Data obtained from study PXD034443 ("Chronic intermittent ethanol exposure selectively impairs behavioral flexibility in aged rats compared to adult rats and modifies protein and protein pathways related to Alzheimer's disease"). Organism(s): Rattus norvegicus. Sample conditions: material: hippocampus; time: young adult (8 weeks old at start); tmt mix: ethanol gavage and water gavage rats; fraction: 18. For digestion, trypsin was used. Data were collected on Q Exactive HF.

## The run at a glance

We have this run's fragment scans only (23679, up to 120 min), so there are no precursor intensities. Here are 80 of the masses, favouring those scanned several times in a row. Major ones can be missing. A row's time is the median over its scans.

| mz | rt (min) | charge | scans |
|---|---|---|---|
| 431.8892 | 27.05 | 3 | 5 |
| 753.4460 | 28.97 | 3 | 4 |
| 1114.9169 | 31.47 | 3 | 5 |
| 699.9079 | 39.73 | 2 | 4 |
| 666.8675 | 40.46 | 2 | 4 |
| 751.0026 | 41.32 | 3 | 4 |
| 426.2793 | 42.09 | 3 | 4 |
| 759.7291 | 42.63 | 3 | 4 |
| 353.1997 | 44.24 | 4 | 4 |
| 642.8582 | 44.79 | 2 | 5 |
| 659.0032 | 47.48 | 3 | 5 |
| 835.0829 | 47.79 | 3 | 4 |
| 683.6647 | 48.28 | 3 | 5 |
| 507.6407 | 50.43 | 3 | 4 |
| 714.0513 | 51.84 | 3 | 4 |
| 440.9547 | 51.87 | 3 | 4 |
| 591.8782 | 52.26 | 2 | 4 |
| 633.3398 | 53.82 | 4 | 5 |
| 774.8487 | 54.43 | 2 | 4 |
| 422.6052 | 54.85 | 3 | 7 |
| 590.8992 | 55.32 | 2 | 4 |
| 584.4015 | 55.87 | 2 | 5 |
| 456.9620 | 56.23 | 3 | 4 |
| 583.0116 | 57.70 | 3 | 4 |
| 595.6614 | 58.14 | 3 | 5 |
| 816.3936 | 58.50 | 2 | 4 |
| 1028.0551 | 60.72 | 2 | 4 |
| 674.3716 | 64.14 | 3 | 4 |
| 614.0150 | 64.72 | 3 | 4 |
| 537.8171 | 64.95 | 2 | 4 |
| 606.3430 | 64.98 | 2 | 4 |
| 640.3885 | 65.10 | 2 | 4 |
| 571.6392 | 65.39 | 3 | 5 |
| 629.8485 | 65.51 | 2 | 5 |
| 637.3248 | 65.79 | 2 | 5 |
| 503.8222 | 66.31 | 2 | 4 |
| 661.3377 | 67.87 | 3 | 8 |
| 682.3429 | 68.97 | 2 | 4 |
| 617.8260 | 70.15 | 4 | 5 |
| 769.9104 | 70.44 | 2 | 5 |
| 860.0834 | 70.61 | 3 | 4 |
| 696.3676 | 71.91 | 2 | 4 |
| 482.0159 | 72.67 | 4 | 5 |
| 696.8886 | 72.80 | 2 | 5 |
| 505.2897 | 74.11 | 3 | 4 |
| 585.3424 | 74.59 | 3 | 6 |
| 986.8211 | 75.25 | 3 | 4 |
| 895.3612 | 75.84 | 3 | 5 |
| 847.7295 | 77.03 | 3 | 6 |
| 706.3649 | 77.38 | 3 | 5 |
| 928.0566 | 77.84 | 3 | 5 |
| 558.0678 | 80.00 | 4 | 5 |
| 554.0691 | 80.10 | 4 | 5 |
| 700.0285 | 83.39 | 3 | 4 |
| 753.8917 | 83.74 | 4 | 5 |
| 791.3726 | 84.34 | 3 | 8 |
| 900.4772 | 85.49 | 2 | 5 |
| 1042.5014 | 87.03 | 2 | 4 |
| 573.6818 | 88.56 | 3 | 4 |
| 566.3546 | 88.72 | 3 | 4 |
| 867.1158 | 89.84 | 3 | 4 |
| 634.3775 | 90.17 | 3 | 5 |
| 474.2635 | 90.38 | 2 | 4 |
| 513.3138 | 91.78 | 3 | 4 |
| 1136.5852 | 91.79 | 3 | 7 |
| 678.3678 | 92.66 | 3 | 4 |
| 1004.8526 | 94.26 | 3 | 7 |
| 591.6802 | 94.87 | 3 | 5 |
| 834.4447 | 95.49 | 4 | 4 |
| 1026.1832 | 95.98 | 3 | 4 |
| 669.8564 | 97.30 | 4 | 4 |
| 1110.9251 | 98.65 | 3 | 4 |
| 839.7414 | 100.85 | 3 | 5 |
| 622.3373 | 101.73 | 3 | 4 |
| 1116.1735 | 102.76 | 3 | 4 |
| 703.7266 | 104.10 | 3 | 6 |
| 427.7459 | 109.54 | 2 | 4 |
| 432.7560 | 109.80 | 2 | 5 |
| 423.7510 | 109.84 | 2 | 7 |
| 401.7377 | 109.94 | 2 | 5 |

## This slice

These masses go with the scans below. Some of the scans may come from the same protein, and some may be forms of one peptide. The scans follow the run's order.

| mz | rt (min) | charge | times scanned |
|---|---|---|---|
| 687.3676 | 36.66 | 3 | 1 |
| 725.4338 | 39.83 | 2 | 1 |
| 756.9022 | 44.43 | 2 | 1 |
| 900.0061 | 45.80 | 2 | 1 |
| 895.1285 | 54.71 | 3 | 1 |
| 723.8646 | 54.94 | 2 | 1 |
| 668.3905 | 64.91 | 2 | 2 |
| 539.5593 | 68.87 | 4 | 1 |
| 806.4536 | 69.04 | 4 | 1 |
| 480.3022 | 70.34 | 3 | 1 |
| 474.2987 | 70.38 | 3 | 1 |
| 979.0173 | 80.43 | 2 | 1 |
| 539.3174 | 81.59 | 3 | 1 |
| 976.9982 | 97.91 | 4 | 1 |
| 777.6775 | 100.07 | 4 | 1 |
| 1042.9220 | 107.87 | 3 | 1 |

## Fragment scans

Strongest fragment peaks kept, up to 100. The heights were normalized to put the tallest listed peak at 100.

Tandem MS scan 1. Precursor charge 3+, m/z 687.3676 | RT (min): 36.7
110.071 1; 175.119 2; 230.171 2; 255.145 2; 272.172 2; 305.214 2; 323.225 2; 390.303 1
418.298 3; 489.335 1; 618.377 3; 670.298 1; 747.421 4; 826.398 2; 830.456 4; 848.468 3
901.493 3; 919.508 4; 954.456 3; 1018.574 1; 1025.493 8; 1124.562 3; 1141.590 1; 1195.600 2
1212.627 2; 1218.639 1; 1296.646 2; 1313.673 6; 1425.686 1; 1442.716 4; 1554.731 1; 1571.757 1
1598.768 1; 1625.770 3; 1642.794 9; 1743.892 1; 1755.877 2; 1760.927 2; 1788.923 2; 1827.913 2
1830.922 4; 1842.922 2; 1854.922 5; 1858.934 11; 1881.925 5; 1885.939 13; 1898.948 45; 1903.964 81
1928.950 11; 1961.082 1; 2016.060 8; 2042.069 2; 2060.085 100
Annotation: 175.119 = y1 | 272.172 = y2 | 1141.590 = y10 | 1212.627 = y11 | 1313.673 = y12 | 1442.716 = y13 | 1571.757 = y14 | 1642.794 = y15 | 418.298 = b1 | 489.335 = b2 | 618.377 = b3 | 747.421 = b4 | 848.468 = b5 | 919.508 = b6 | 1018.574 = b7 | 1788.923 = b14 | 255.145 = y2-NH3 | 670.298 = y6-NH3 | 826.398 = y7-NH3 | 954.456 = y8-NH3 | 1025.493 = y9-NH3 | 1124.562 = y10-NH3 | 1195.600 = y11-NH3 | 1296.646 = y12-NH3 | 1425.686 = y13-NH3 | 1554.731 = y14-NH3 | 1625.770 = y15-NH3 | 830.456 = b5-H2O | 901.493 = b6-H2O | 390.303 = a1 | 1760.927 = a14 | 2060.085 = precursor | 305.214 = whole tag
Candidate peptides:
1. [TMTpro]-IAEETAVAQRPGC[Carbamidomethyl]TPR: 99%
Protein: Golgin subfamily A member 1 (Golga1, A6JEW1)

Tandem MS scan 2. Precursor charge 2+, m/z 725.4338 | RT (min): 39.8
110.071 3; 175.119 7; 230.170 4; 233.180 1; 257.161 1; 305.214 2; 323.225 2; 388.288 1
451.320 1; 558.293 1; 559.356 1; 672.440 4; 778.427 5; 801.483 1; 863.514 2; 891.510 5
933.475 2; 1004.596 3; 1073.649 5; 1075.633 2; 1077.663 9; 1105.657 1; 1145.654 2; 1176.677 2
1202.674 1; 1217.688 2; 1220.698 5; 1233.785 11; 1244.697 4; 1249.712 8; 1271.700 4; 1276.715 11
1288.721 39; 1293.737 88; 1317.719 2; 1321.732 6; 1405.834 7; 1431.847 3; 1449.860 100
Annotation: 175.119 = y1 | 559.356 = y5 | 672.440 = y6 | 801.483 = y7 | 1233.785 = y8 | 778.427 = b4 | 891.510 = b5 | 1004.596 = b6 | 1075.633 = b7 | 1176.677 = b8 | 257.161 = y2-NH3 | 863.514 = a5 | 1449.860 = precursor | 305.214 = whole tag
Candidate peptides:
1. TDK[TMTpro]ELIATVR: 90%
Protein: Flotillin-2 (Flot2, Q9Z2S9)

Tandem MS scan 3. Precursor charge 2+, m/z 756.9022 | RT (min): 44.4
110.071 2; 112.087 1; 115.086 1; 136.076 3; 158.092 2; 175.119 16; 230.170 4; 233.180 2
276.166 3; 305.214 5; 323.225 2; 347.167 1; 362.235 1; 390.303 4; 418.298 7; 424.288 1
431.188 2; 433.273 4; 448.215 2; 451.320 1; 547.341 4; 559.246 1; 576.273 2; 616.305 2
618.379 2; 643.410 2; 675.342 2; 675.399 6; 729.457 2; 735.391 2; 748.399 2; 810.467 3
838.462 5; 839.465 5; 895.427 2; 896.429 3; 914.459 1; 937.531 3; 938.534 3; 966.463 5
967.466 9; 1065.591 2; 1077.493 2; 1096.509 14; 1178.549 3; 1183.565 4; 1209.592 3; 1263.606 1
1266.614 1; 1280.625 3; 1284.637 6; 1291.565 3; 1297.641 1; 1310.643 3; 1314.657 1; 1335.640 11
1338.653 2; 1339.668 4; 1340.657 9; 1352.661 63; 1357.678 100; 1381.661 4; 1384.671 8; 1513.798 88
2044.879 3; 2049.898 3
Annotation: 175.119 = y1 | 347.167 = y3 | 448.215 = y4 | 576.273 = y5 | 675.342 = y6 | 895.427 = y8 | 966.463 = y9 | 418.298 = b1 | 547.341 = b2 | 618.379 = b3 | 675.399 = b4 | 838.462 = b5 | 937.531 = b6 | 1065.591 = b7 | 158.092 = y1-NH3 | 431.188 = y4-NH3 | 559.246 = y5-NH3 | 1077.493 = y10-H2O | 390.303 = a1 | 810.467 = a5 | 112.087 = imm. R-NH3 | 136.076 = imm. Y | 305.214 = whole tag | 839.465 = b5 iso1
Candidate peptides:
1. [TMTpro]-IEAGYVQTGDR: 99%
Protein: HBS1-like protein (Hbs1l, Q6AXM7)

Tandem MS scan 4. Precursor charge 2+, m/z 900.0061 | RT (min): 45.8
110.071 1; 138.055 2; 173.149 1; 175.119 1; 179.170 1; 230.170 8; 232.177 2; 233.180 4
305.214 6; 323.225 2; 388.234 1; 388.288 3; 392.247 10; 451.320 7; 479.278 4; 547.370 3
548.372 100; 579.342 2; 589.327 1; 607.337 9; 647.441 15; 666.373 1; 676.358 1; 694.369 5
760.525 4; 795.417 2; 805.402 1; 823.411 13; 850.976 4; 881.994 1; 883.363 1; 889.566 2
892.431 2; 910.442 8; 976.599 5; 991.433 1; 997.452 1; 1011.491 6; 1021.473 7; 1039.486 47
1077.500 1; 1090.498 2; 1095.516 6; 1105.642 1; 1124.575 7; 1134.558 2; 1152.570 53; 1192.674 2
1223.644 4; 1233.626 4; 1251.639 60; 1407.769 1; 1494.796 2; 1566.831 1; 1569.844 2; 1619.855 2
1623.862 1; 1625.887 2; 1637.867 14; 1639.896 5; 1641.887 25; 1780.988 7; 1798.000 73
Annotation: 451.320 = y1 | 548.372 = y2 | 647.441 = y3 | 760.525 = y4 | 889.566 = y5 | 976.599 = y6 | 1105.642 = y7 | 1192.674 = y8 | 1407.769 = y10 | 392.247 = b1 | 479.278 = b2 | 607.337 = b3 | 694.369 = b4 | 823.411 = b5 | 910.442 = b6 | 1039.486 = b7 | 1152.570 = b8 | 1251.639 = b9 | 589.327 = b3-H2O | 676.358 = b4-H2O | 805.402 = b5-H2O | 892.431 = b6-H2O | 1021.473 = b7-H2O | 1134.558 = b8-H2O | 1233.626 = b9-H2O | 579.342 = a3 | 666.373 = a4 | 795.417 = a5 | 1011.491 = a7 | 1124.575 = a8 | 1223.644 = a9 | 305.214 = whole tag
Candidate peptides:
1. [TMTpro]-SSQSESEIVPK[TMTpro]: 99%
Protein: HBS1-like protein (Hbs1l, Q6AXM7)

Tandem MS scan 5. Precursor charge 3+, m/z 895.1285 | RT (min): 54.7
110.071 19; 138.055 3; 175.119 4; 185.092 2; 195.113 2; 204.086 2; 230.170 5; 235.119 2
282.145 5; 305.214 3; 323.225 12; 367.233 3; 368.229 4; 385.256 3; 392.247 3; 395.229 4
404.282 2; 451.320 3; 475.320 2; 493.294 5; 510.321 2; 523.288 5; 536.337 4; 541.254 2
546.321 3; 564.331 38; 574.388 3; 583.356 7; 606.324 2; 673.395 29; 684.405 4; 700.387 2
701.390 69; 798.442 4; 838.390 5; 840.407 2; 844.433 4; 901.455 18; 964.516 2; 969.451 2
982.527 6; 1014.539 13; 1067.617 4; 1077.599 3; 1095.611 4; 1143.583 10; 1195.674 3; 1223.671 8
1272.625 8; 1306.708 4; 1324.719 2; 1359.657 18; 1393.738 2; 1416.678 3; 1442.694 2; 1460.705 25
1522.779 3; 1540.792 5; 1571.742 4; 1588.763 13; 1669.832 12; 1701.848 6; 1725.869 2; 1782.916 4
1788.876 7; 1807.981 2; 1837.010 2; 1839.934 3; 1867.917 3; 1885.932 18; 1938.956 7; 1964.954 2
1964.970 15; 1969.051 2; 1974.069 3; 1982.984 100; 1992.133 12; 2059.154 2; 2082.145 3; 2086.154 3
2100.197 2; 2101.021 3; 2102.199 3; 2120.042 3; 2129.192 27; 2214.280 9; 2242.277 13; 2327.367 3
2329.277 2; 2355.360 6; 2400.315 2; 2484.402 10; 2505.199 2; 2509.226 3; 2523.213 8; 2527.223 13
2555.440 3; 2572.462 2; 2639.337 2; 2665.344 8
Annotation: 175.119 = y1 | 385.256 = y3 | 583.356 = y5 | 684.405 = y6 | 844.433 = y7 | 901.455 = y8 | 1014.539 = y9 | 1143.583 = y10 | 1272.625 = y11 | 1359.657 = y12 | 1460.705 = y13 | 1588.763 = y14 | 1701.848 = y15 | 1788.876 = y16 | 1885.932 = y17 | 1982.984 = y18 | 2120.042 = y19 | 392.247 = b1 | 493.294 = b2 | 564.331 = b3 | 701.390 = b4 | 798.442 = b5 | 982.527 = b7 | 1095.611 = b8 | 1223.671 = b9 | 1324.719 = b10 | 1540.792 = b12 | 1669.832 = b13 | 1782.916 = b14 | 1839.934 = b15 | 2101.021 = b17 | 368.229 = y3-NH3 | 1442.694 = y13-H2O | 1571.742 = y14-NH3 | 1867.917 = y17-H2O | 1964.970 = y18-H2O | 546.321 = b3-H2O | 964.516 = b7-H2O | 1077.599 = b8-H2O | 1306.708 = b10-H2O | 1393.738 = b11-H2O | 1522.779 = b12-H2O | 536.337 = a3 | 673.395 = a4 | 1067.617 = a8 | 1195.674 = a9 | 185.092 = internal-PS | 195.113 = internal-PP | 235.119 = internal-HP | 282.145 = internal-PPS | 395.229 = internal-PPSL | 523.288 = internal-PPSLQ | 110.071 = imm. H | 305.214 = whole tag
Candidate peptides:
1. [TMTpro]-STAHPPSLQTSEELGC[Carbamidomethyl]TPTPLR: 99%
Protein: HBS1-like protein (Hbs1l, Q6AXM7)

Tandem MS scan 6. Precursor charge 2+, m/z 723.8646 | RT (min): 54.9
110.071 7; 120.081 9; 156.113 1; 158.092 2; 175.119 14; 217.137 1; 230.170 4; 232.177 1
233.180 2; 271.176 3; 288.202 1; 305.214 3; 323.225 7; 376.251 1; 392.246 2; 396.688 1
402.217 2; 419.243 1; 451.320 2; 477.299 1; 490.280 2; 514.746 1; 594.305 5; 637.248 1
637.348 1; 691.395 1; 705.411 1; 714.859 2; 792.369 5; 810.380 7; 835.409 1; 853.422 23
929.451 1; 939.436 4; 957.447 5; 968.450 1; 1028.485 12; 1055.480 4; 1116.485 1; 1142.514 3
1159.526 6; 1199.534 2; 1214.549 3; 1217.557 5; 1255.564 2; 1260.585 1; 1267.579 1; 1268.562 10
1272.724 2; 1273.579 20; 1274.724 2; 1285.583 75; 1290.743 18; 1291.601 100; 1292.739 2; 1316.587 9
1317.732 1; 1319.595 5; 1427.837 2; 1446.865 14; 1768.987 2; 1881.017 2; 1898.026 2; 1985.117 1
Annotation: 175.119 = y1 | 288.202 = y2 | 419.243 = y3 | 490.280 = y4 | 637.348 = y5 | 853.422 = y7 | 968.450 = y8 | 1055.480 = y9 | 392.246 = b1 | 594.305 = b3 | 810.380 = b5 | 957.447 = b6 | 1028.485 = b7 | 1159.526 = b8 | 158.092 = y1-NH3 | 271.176 = y2-NH3 | 402.217 = y3-NH3 | 835.409 = y7-H2O | 792.369 = b5-H2O | 939.436 = b6-H2O | 929.451 = a6 | 714.859 = precursor-H2O 2+ | 120.081 = imm. F | 305.214 = whole tag
Candidate peptides:
1. [TMTpro]-SSDESFAMIR: 99%
Protein: Succinyl-CoA:3-ketoacid coenzyme A transferase 1, mitochondrial (Oxct1, B2GV06)

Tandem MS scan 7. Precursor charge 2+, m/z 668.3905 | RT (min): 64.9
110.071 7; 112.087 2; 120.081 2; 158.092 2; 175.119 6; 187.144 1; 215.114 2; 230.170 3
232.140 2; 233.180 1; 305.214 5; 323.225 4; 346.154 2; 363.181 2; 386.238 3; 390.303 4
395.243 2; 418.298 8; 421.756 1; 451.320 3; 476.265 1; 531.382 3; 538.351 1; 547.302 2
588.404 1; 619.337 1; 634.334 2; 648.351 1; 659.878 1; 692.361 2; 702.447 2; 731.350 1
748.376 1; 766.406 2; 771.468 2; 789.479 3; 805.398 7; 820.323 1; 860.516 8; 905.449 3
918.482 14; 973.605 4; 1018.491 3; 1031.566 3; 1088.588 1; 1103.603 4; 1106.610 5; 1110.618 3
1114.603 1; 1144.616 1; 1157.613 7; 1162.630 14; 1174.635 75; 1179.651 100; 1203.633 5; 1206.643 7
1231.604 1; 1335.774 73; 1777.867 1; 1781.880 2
Annotation: 175.119 = y1 | 232.140 = y2 | 363.181 = y3 | 476.265 = y4 | 547.302 = y5 | 634.334 = y6 | 748.376 = y7 | 805.398 = y8 | 918.482 = y9 | 418.298 = b1 | 531.382 = b2 | 588.404 = b3 | 702.447 = b4 | 789.479 = b5 | 860.516 = b6 | 973.605 = b7 | 158.092 = y1-NH3 | 215.114 = y2-NH3 | 346.154 = y3-NH3 | 731.350 = y7-NH3 | 771.468 = b5-H2O | 390.303 = a1 | 659.878 = precursor-NH3 2+ | 1335.774 = precursor | 112.087 = imm. R-NH3 | 305.214 = whole tag
Candidate peptides:
1. [TMTpro]-ILGNSALMGR: 99%
Protein: RIMS-binding protein 2 (Rimbp2, Q9JIR1)

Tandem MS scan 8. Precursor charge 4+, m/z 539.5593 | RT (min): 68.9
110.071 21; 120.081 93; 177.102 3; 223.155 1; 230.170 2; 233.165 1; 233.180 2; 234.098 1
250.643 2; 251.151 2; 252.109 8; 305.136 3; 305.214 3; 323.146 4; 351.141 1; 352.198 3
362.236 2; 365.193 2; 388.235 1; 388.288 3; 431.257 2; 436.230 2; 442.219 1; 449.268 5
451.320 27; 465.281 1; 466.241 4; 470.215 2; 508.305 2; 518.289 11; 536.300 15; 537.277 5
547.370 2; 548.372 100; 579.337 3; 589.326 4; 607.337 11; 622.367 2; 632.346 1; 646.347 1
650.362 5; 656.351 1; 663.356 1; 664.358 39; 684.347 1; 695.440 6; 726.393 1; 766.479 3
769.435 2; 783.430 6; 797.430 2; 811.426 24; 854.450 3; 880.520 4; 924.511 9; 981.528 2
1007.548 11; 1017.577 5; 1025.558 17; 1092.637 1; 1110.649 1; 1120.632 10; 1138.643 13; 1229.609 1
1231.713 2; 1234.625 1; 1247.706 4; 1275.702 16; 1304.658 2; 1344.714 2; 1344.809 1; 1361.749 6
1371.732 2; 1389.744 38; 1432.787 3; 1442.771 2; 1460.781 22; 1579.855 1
Annotation: 451.320 = y1 | 548.372 = y2 | 695.440 = y3 | 766.479 = y4 | 880.520 = y5 | 1017.577 = y6 | 1231.713 = y8 | 362.236 = b1 | 449.268 = b2 | 536.300 = b3 | 607.337 = b4 | 664.358 = b5 | 811.426 = b6 | 924.511 = b7 | 1025.558 = b8 | 1138.643 = b9 | 1275.702 = b10 | 1389.744 = b11 | 1460.781 = b12 | 431.257 = b2-H2O | 518.289 = b3-H2O | 589.326 = b4-H2O | 646.347 = b5-H2O | 1007.548 = b8-H2O | 1120.632 = b9-H2O | 1371.732 = b11-H2O | 1442.771 = b12-H2O | 508.305 = a3 | 783.430 = a6 | 1110.649 = a9 | 1247.706 = a10 | 1361.749 = a11 | 1432.787 = a12 | 223.155 = internal-LH-CO | 251.151 = internal-LH | 252.109 = internal-HN | 323.146 = internal-HNA | 352.198 = internal-TLH | 365.193 = internal-LHN | 436.230 = internal-LHNA | 465.281 = internal-LTLH | 466.241 = internal-TLHN | 470.215 = internal-HNAF | 110.071 = imm. H | 120.081 = imm. F | 305.214 = whole tag
Candidate peptides:
1. [TMTpro]-GSSAGFLTLHNAFPK[TMTpro]: 99%
Protein: Voltage-dependent calcium channel gamma-8 subunit (Cacng8, Q8VHW5)

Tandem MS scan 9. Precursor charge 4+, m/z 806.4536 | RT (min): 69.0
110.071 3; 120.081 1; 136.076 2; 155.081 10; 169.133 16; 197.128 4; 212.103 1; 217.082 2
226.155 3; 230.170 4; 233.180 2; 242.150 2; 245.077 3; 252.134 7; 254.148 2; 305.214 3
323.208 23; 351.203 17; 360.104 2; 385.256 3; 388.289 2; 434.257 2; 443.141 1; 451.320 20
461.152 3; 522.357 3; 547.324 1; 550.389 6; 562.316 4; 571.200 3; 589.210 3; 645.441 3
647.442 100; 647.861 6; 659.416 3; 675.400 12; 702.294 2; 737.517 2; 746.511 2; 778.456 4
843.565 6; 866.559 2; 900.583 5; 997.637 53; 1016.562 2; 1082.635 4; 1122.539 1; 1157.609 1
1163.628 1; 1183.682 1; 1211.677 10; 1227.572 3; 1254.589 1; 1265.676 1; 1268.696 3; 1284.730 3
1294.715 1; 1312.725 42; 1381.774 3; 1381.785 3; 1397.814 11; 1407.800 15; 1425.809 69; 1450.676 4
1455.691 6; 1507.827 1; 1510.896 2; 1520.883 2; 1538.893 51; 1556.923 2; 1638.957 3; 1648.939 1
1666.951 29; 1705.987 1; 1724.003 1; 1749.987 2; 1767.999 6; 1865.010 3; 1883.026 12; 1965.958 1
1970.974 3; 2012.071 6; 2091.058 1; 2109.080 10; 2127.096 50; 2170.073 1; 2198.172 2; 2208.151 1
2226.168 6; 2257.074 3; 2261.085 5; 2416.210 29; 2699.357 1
Annotation: 451.320 = y1 | 550.389 = y2 | 647.442 = y3 | 746.511 = y4 | 843.565 = y5 | 900.583 = y6 | 997.637 = y7 | 737.517 = b1 | 866.559 = b2 | 1082.635 = b4 | 1211.677 = b5 | 1312.725 = b6 | 1425.809 = b7 | 1538.893 = b8 | 1666.951 = b9 | 1767.999 = b10 | 1883.026 = b11 | 2012.071 = b12 | 2127.096 = b13 | 2226.168 = b14 | 1294.715 = b6-H2O | 647.861 = b6-H2O 2+ | 1407.800 = b7-H2O | 1520.883 = b8-H2O | 1648.939 = b9-H2O | 1749.987 = b10-H2O | 1865.010 = b11-H2O | 2109.080 = b13-H2O | 2208.151 = b14-H2O | 1183.682 = a5 | 1284.730 = a6 | 1397.814 = a7 | 1510.896 = a8 | 1638.957 = a9 | 2198.172 = a14 | 155.081 = internal-PG | 169.133 = internal-VP-CO | 197.128 = internal-VP | 217.082 = internal-ES | 242.150 = internal-IQ | 245.077 = internal-DE | 252.134 = internal-PGP | 254.148 = internal-VPG | 351.203 = internal-VPGP | 360.104 = internal-DED | 461.152 = internal-TDED | 547.324 = internal-PGPVPV | 305.214 = whole tag
Candidate peptides:
1. [TMTpro]-K[TMTpro]ESEETIIQTDEDVPGPVPVK[TMTpro]: 99%
Protein: protein-tyrosine-phosphatase (Ptprk, A0ABK0LF19)

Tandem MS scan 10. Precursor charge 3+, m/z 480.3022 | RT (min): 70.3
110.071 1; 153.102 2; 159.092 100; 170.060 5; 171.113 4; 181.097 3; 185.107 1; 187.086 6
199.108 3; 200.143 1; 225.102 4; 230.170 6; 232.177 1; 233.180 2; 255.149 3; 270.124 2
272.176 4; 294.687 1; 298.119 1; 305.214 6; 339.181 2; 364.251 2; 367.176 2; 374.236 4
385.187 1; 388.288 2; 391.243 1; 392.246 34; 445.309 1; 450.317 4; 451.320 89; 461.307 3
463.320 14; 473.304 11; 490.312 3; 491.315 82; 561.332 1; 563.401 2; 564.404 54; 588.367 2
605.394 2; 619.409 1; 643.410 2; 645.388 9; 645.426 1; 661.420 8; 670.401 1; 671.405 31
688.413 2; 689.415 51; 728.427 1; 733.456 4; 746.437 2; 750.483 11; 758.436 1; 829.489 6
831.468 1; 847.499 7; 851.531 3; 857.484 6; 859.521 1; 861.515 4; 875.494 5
Annotation: 451.320 = y1 | 564.404 = y2 | 750.483 = y3 | 851.531 = y4 | 392.246 = b1 | 491.315 = b2 | 588.367 = b3 | 689.415 = b4 | 875.494 = b5 | 733.456 = y3-NH3 | 473.304 = b2-H2O | 671.405 = b4-H2O | 857.484 = b5-H2O | 364.251 = a1 | 463.320 = a2 | 661.420 = a4 | 847.499 = a5 | 171.113 = internal-PT-CO | 181.097 = internal-PT-H2O | 199.108 = internal-PT | 367.176 = internal-PTW-H2O | 385.187 = internal-PTW | 159.092 = imm. W | 305.214 = whole tag
Candidate peptides:
1. [TMTpro]-SVPTWLK[TMTpro]: 99%
Protein: Small ribosomal subunit protein uS15 (Rps13, P62278)

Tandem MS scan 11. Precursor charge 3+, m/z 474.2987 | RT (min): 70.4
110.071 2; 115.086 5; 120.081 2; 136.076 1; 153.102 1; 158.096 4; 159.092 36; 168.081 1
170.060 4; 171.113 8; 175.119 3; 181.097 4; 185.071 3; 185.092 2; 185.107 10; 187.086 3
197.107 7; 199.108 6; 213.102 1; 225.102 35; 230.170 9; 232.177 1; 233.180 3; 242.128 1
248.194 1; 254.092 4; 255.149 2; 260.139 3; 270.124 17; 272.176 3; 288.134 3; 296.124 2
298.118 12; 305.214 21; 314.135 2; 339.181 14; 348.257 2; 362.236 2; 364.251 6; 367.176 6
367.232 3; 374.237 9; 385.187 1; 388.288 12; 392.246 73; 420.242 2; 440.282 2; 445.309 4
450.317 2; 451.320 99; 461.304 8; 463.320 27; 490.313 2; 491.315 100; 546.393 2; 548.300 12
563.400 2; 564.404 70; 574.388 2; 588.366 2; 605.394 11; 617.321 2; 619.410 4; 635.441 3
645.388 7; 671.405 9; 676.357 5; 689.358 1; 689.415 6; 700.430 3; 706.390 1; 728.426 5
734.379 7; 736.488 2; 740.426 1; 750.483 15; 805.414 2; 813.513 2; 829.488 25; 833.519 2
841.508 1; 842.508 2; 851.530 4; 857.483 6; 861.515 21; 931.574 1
Compared with scan 10, the neutral mass is about 18.01 Da lighter. The peaks in common include that scan's b1, b2, b3, y1, y2 and y3. Shifted by that mass: that scan's b4 to 671.405, b5 to 857.483, y4 to 833.519.
Annotation: 451.320 = y1 | 564.404 = y2 | 750.483 = y3 | 833.519 = y4 | 392.246 = b1 | 491.315 = b2 | 588.366 = b3 | 671.405 = b4 | 857.483 = b5 | 546.393 = y2-H2O | 367.232 = y3-NH3 2+ | 364.251 = a1 | 463.320 = a2 | 829.488 = a5 | 153.102 = internal-PT[Dehydrated]-CO | 181.097 = internal-PT[Dehydrated] | 242.128 = internal-T[Dehydrated]W-CO | 270.124 = internal-T[Dehydrated]W | 367.176 = internal-PT[Dehydrated]W | 159.092 = imm. W | 305.214 = whole tag
Candidate peptides:
1. [TMTpro]-SVPT[Dehydrated]WLK[TMTpro]: 85%
Protein: Small ribosomal subunit protein uS15 (Rps13, P62278)

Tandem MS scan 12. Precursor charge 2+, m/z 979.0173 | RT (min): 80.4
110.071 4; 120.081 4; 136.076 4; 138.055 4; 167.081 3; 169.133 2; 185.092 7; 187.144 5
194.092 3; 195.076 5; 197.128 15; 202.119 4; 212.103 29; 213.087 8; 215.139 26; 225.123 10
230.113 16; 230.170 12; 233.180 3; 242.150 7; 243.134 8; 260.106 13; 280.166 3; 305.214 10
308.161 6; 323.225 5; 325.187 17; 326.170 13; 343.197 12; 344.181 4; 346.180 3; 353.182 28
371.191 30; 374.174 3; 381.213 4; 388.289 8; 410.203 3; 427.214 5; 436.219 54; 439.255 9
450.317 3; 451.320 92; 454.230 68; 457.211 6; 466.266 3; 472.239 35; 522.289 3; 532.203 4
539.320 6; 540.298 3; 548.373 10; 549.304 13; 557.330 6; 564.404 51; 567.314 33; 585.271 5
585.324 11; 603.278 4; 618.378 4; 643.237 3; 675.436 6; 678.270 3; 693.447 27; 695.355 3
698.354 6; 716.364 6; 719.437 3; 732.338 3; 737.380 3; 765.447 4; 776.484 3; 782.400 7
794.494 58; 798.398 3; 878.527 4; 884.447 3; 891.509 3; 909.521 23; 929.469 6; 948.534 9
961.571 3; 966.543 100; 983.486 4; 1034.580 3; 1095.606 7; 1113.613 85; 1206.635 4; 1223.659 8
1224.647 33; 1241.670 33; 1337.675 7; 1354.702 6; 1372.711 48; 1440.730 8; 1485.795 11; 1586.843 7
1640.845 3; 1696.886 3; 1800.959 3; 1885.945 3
Annotation: 451.320 = y1 | 564.404 = y2 | 693.447 = y3 | 794.494 = y4 | 909.521 = y5 | 966.543 = y6 | 1113.613 = y7 | 1241.670 = y8 | 1372.711 = y9 | 1485.795 = y10 | 1586.843 = y11 | 243.134 = b2 | 371.191 = b3 | 472.239 = b4 | 585.324 = b5 | 716.364 = b6 | 675.436 = y3-H2O | 776.484 = y4-H2O | 891.509 = y5-H2O | 948.534 = y6-H2O | 1095.606 = y7-H2O | 1223.659 = y8-H2O | 1224.647 = y8-NH3 | 1354.702 = y9-H2O | 1696.886 = y12-H2O | 225.123 = b2-H2O | 353.182 = b3-H2O | 454.230 = b4-H2O | 567.314 = b5-H2O | 698.354 = b6-H2O | 215.139 = a2 | 343.197 = a3 | 557.330 = a5 | 202.119 = internal-QT-CO | 212.103 = internal-QT-H2O | 230.113 = internal-QT | 242.150 = internal-IQ | 260.106 = internal-MQ | 326.170 = internal-TEI-H2O | 344.181 = internal-TEI | 346.180 = internal-TLM | 120.081 = imm. F | 305.214 = whole tag
Candidate peptides:
1. EIQTLMQFGDTEIK[TMTpro]: 99%
Protein: Heat shock 70 kDa protein 12A (Hspa12a, A0A8I6A691)

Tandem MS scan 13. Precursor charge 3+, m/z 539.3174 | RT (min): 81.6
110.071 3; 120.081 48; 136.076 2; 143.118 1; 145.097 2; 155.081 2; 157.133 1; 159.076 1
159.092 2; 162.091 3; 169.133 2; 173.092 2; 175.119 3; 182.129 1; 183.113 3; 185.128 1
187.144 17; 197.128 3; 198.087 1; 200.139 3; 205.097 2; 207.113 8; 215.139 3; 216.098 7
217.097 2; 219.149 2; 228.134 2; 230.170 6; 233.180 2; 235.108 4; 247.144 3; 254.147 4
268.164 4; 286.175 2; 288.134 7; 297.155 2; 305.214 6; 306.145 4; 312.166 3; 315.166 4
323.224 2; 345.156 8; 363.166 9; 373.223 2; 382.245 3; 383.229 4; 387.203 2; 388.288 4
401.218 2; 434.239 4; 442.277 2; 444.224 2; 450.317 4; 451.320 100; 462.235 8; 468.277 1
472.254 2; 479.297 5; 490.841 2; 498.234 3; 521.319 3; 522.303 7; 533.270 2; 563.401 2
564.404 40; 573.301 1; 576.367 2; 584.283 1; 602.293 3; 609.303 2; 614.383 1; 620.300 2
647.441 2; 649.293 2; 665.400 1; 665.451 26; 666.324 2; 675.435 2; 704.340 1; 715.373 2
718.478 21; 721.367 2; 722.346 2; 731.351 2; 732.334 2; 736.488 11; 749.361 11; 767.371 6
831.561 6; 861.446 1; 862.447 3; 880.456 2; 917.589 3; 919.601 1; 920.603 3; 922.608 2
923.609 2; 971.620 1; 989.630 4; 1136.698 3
Annotation: 451.320 = y1 | 564.404 = y2 | 665.451 = y3 | 736.488 = y4 | 235.108 = b2 | 363.166 = b3 | 462.235 = b4 | 609.303 = b5 | 666.324 = b6 | 767.371 = b7 | 880.456 = b8 | 647.441 = y3-H2O | 718.478 = y4-H2O | 831.561 = y5-H2O | 989.630 = y7-H2O | 1136.698 = y8-H2O | 217.097 = b2-H2O | 345.156 = b3-H2O | 444.224 = b4-H2O | 649.293 = b6-NH3 | 749.361 = b7-H2O | 862.447 = b8-H2O | 207.113 = a2 | 434.239 = a4 | 145.097 = internal-AT-CO | 155.081 = internal-AT-H2O | 157.133 = internal-LA-CO | 159.076 = internal-GT | 173.092 = internal-AT | 185.128 = internal-LA | 187.144 = internal-TL-CO | 197.128 = internal-TL-H2O | 198.087 = internal-SQ-H2O | 200.139 = internal-QV-CO | 205.097 = internal-FG | 215.139 = internal-TL | 216.098 = internal-SQ | 219.149 = internal-VF-CO | 228.134 = internal-QV | 247.144 = internal-VF | 268.164 = internal-TLA-H2O | 286.175 = internal-TLA | 288.134 = internal-FGT-H2O | 297.155 = internal-SQV-H2O | 306.145 = internal-FGT | 315.166 = internal-SQV | 120.081 = imm. F | 305.214 = whole tag
Candidate peptides:
1. FSQVFGTLATLK[TMTpro]: 99%
Protein: Transmembrane protein 186 (Tmem186, Q4KLZ1)

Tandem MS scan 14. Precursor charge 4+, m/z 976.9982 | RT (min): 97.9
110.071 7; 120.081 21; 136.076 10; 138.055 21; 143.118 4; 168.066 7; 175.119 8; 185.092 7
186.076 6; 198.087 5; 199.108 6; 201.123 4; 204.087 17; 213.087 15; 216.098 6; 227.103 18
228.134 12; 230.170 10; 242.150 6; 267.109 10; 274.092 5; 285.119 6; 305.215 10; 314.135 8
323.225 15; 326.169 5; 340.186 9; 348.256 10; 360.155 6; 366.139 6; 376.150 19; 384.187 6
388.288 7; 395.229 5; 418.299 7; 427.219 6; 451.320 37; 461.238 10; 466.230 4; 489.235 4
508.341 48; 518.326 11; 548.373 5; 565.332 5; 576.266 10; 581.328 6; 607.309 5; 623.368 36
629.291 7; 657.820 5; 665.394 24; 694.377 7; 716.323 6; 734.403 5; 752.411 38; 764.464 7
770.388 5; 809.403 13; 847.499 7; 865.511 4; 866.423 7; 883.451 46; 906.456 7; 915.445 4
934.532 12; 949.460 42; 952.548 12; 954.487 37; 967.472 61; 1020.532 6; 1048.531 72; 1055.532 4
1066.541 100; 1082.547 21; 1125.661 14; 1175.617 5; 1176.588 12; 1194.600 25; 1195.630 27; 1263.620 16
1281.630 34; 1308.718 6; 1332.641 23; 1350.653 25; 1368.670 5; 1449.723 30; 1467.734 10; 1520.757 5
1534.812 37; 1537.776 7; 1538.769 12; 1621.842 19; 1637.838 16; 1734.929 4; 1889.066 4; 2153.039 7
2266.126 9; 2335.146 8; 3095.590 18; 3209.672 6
Annotation: 451.320 = y1 | 508.341 = y2 | 623.368 = y3 | 752.411 = y4 | 883.451 = y5 | 954.487 = y6 | 1082.547 = y7 | 1195.630 = y8 | 1308.718 = y9 | 1534.812 = y11 | 1621.842 = y12 | 1734.929 = y13 | 1055.532 = y16 2+ | 418.299 = b1 | 565.332 = b2 | 694.377 = b3 | 809.403 = b4 | 866.423 = b5 | 967.472 = b6 | 1066.541 = b7 | 1194.600 = b8 | 1281.630 = b9 | 1368.670 = b10 | 1467.734 = b11 | 1538.769 = b12 | 1637.838 = b13 | 734.403 = y4-H2O | 949.460 = b6-H2O | 1048.531 = b7-H2O | 1176.588 = b8-H2O | 1263.620 = b9-H2O | 1350.653 = b10-H2O | 1449.723 = b11-H2O | 1520.757 = b12-H2O | 2153.039 = b18-H2O | 2266.126 = b19-H2O | 185.092 = internal-SP | 198.087 = internal-QS-H2O | 199.108 = internal-TP | 201.123 = internal-TV | 213.087 = internal-PD | 216.098 = internal-QS | 227.103 = internal-PE | 228.134 = internal-VQ | 242.150 = internal-LQ | 314.135 = internal-TPD | 340.186 = internal-PEI | 376.150 = internal-PDY | 427.219 = internal-ISPE | 461.238 = internal-YISP | 489.235 = internal-PDYI | 576.266 = internal-PDYIS | 581.328 = internal-PEILQ | 136.076 = imm. Y | 305.215 = whole tag
Candidate peptides:
1. [TMTpro]-LM[Oxidation]EDGTVQSSVAVGTPDYISPEILQAMEDGK[TMTpro]: 99%
Protein: Serine/threonine-protein kinase MRCK alpha (Cdc42bpa, O54874)

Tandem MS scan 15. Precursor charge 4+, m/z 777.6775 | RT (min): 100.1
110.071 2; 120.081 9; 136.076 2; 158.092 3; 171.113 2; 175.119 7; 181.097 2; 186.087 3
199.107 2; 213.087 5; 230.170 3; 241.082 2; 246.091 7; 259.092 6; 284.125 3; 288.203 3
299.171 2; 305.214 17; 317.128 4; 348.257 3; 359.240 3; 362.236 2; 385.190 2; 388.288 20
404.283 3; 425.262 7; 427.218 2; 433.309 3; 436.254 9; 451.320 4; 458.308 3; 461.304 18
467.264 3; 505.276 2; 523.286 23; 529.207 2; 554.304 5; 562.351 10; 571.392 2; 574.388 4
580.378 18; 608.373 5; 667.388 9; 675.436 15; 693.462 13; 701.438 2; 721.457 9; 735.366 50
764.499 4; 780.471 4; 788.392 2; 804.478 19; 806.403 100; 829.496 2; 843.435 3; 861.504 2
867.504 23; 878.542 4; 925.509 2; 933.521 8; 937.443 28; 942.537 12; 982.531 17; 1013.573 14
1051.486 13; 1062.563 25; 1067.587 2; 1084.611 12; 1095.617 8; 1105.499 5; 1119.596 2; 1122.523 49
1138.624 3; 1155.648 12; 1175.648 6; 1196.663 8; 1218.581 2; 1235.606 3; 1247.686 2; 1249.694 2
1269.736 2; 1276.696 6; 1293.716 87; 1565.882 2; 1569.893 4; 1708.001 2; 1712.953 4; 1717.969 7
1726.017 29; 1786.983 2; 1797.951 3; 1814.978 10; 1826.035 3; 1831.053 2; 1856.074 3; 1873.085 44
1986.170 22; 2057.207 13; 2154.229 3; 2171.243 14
Annotation: 175.119 = y1 | 288.203 = y2 | 425.262 = y3 | 554.304 = y4 | 667.388 = y5 | 780.471 = y6 | 867.504 = y7 | 982.531 = y8 | 1095.617 = y9 | 1196.663 = y10 | 1293.716 = y11 | 1726.017 = y12 | 1873.085 = y13 | 1986.170 = y14 | 2057.207 = y15 | 2171.243 = y16 | 436.254 = b1 | 523.286 = b2 | 735.366 = b4 | 806.403 = b5 | 937.443 = b6 | 1051.486 = b7 | 1122.523 = b8 | 1235.606 = b9 | 1814.978 = b11 | 158.092 = y1-NH3 | 1276.696 = y11-NH3 | 1708.001 = y12-H2O | 1856.074 = y13-NH3 | 2154.229 = y16-NH3 | 505.276 = b2-H2O | 788.392 = b5-H2O | 1105.499 = b8-NH3 | 1218.581 = b9-NH3 | 1797.951 = b11-NH3 | 1786.983 = a11 | 171.113 = internal-PT-CO | 181.097 = internal-PT-H2O | 186.087 = internal-NA | 199.107 = internal-PT | 213.087 = internal-PD | 246.091 = internal-MN | 284.125 = internal-PDA | 299.171 = internal-NAL | 317.128 = internal-AMN | 427.218 = internal-PTID | 529.207 = internal-PDAMN | 580.378 = internal-FK[TMTpro] | 693.462 = internal-LFK[TMTpro] | 764.499 = internal-ALFK[TMTpro] | 110.071 = imm. H | 120.081 = imm. F | 305.214 = whole tag
Candidate peptides:
1. [TMTpro]-MSPDAMNALFK[TMTpro]PTIDSIIEHLR: 99%
Protein: Heat shock 70 kDa protein 12A (Hspa12a, A0A8I6A691)

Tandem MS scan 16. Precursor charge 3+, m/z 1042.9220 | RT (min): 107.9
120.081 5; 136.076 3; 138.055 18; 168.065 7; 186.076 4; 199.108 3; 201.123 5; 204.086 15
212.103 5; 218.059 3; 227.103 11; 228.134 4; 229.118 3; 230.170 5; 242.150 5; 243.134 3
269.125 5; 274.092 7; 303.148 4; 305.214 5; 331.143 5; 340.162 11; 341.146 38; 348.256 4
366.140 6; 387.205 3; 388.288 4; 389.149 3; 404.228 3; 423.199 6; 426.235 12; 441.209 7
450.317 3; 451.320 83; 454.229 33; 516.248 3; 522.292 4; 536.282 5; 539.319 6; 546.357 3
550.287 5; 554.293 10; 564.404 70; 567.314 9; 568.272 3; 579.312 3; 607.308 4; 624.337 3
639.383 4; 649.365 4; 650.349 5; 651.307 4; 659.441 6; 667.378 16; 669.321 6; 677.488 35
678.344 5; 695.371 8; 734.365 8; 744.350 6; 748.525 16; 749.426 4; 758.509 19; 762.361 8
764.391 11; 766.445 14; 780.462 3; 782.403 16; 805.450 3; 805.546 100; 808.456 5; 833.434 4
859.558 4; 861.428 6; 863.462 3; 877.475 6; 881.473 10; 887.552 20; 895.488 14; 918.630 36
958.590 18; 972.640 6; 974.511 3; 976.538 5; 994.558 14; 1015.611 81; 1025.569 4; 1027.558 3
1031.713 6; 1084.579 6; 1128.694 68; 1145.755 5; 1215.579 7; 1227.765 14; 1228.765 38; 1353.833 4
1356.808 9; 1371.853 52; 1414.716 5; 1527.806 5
Annotation: 451.320 = y1 | 564.404 = y2 | 677.488 = y3 | 748.525 = y4 | 805.546 = y5 | 918.630 = y6 | 1031.713 = y7 | 1145.755 = y8 | 1371.853 = y10 | 229.118 = b2 | 568.272 = b6 | 669.321 = b7 | 782.403 = b8 | 895.488 = b9 | 994.558 = b10 | 1353.833 = y10-H2O | 651.307 = b7-H2O | 764.391 = b8-H2O | 877.475 = b9-H2O | 976.538 = b10-H2O | 201.123 = a2 | 199.108 = internal-PE-CO | 212.103 = internal-PN | 218.059 = internal-C[Carbamidomethyl]G | 227.103 = internal-PE | 228.134 = internal-NL | 242.150 = internal-IGA | 269.125 = internal-PNG | 331.143 = internal-GLC[Carbamidomethyl] | 340.162 = internal-PNGA | 341.146 = internal-PEN | 441.209 = internal-PNGAT | 454.229 = internal-IPEN | 554.293 = internal-PNGATL | 567.314 = internal-PENLI | 624.337 = internal-PENLIG | 120.081 = imm. F | 305.214 = whole tag
Candidate peptides:
1. DIPNGATLLVGGFGLC[Carbamidomethyl]GIPENLIGALLK[TMTpro]: 99%
Protein: Succinyl-CoA:3-ketoacid coenzyme A transferase 1, mitochondrial (Oxct1, B2GV06)

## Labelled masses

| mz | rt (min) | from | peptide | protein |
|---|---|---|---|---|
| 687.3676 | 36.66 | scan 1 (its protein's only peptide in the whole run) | [TMTpro]-IAEETAVAQRPGC[Carbamidomethyl]TPR | Golga1 (rests on one peptide) |
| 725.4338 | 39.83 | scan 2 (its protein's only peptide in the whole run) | TDK[TMTpro]ELIATVR | Flot2 (rests on one peptide) |
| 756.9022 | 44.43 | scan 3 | [TMTpro]-IEAGYVQTGDR | Hbs1l |
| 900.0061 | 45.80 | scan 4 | [TMTpro]-SSQSESEIVPK[TMTpro] | Hbs1l |
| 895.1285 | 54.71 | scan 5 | [TMTpro]-STAHPPSLQTSEELGC[Carbamidomethyl]TPTPLR | Hbs1l |
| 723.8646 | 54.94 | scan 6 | [TMTpro]-SSDESFAMIR | Oxct1 |
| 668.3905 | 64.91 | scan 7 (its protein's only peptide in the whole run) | [TMTpro]-ILGNSALMGR | Rimbp2 (rests on one peptide) |
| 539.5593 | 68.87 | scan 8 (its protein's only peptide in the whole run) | [TMTpro]-GSSAGFLTLHNAFPK[TMTpro] | Cacng8 (rests on one peptide) |
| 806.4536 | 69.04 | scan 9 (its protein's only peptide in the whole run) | [TMTpro]-K[TMTpro]ESEETIIQTDEDVPGPVPVK[TMTpro] | Ptprk (rests on one peptide) |
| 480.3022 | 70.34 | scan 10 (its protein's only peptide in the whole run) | [TMTpro]-SVPTWLK[TMTpro] | Rps13 (rests on one peptide) |
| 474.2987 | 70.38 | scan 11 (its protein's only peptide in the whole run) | [TMTpro]-SVPT[Dehydrated]WLK[TMTpro] | Rps13 (rests on one peptide) |
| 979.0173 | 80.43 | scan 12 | EIQTLMQFGDTEIK[TMTpro] | Hspa12a |
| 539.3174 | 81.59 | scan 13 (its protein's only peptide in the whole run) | FSQVFGTLATLK[TMTpro] | Tmem186 (rests on one peptide) |
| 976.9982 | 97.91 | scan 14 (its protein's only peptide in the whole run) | [TMTpro]-LM[Oxidation]EDGTVQSSVAVGTPDYISPEILQAMEDGK[TMTpro] | Cdc42bpa (rests on one peptide) |
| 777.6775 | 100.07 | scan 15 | [TMTpro]-MSPDAMNALFK[TMTpro]PTIDSIIEHLR | Hspa12a |
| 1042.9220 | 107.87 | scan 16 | DIPNGATLLVGGFGLC[Carbamidomethyl]GIPENLIGALLK[TMTpro] | Oxct1 |

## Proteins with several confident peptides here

- Scans 3, 4 and 5: 3 peptides of HBS1-like protein (Hbs1l, Q6AXM7). These scans cover residues 144-154, 210-231 and 504-514 of its 679 residues.
- Scans 6 and 16: 2 peptides of Succinyl-CoA:3-ketoacid coenzyme A transferase 1, mitochondrial (Oxct1, B2GV06). These scans cover residues 52-79 and 381-390 of its 520 residues.
- Scans 12 and 15: 2 peptides of Heat shock 70 kDa protein 12A (Hspa12a, A0A8I6A691). These scans cover residues 459-480 and 657-670 of its 691 residues.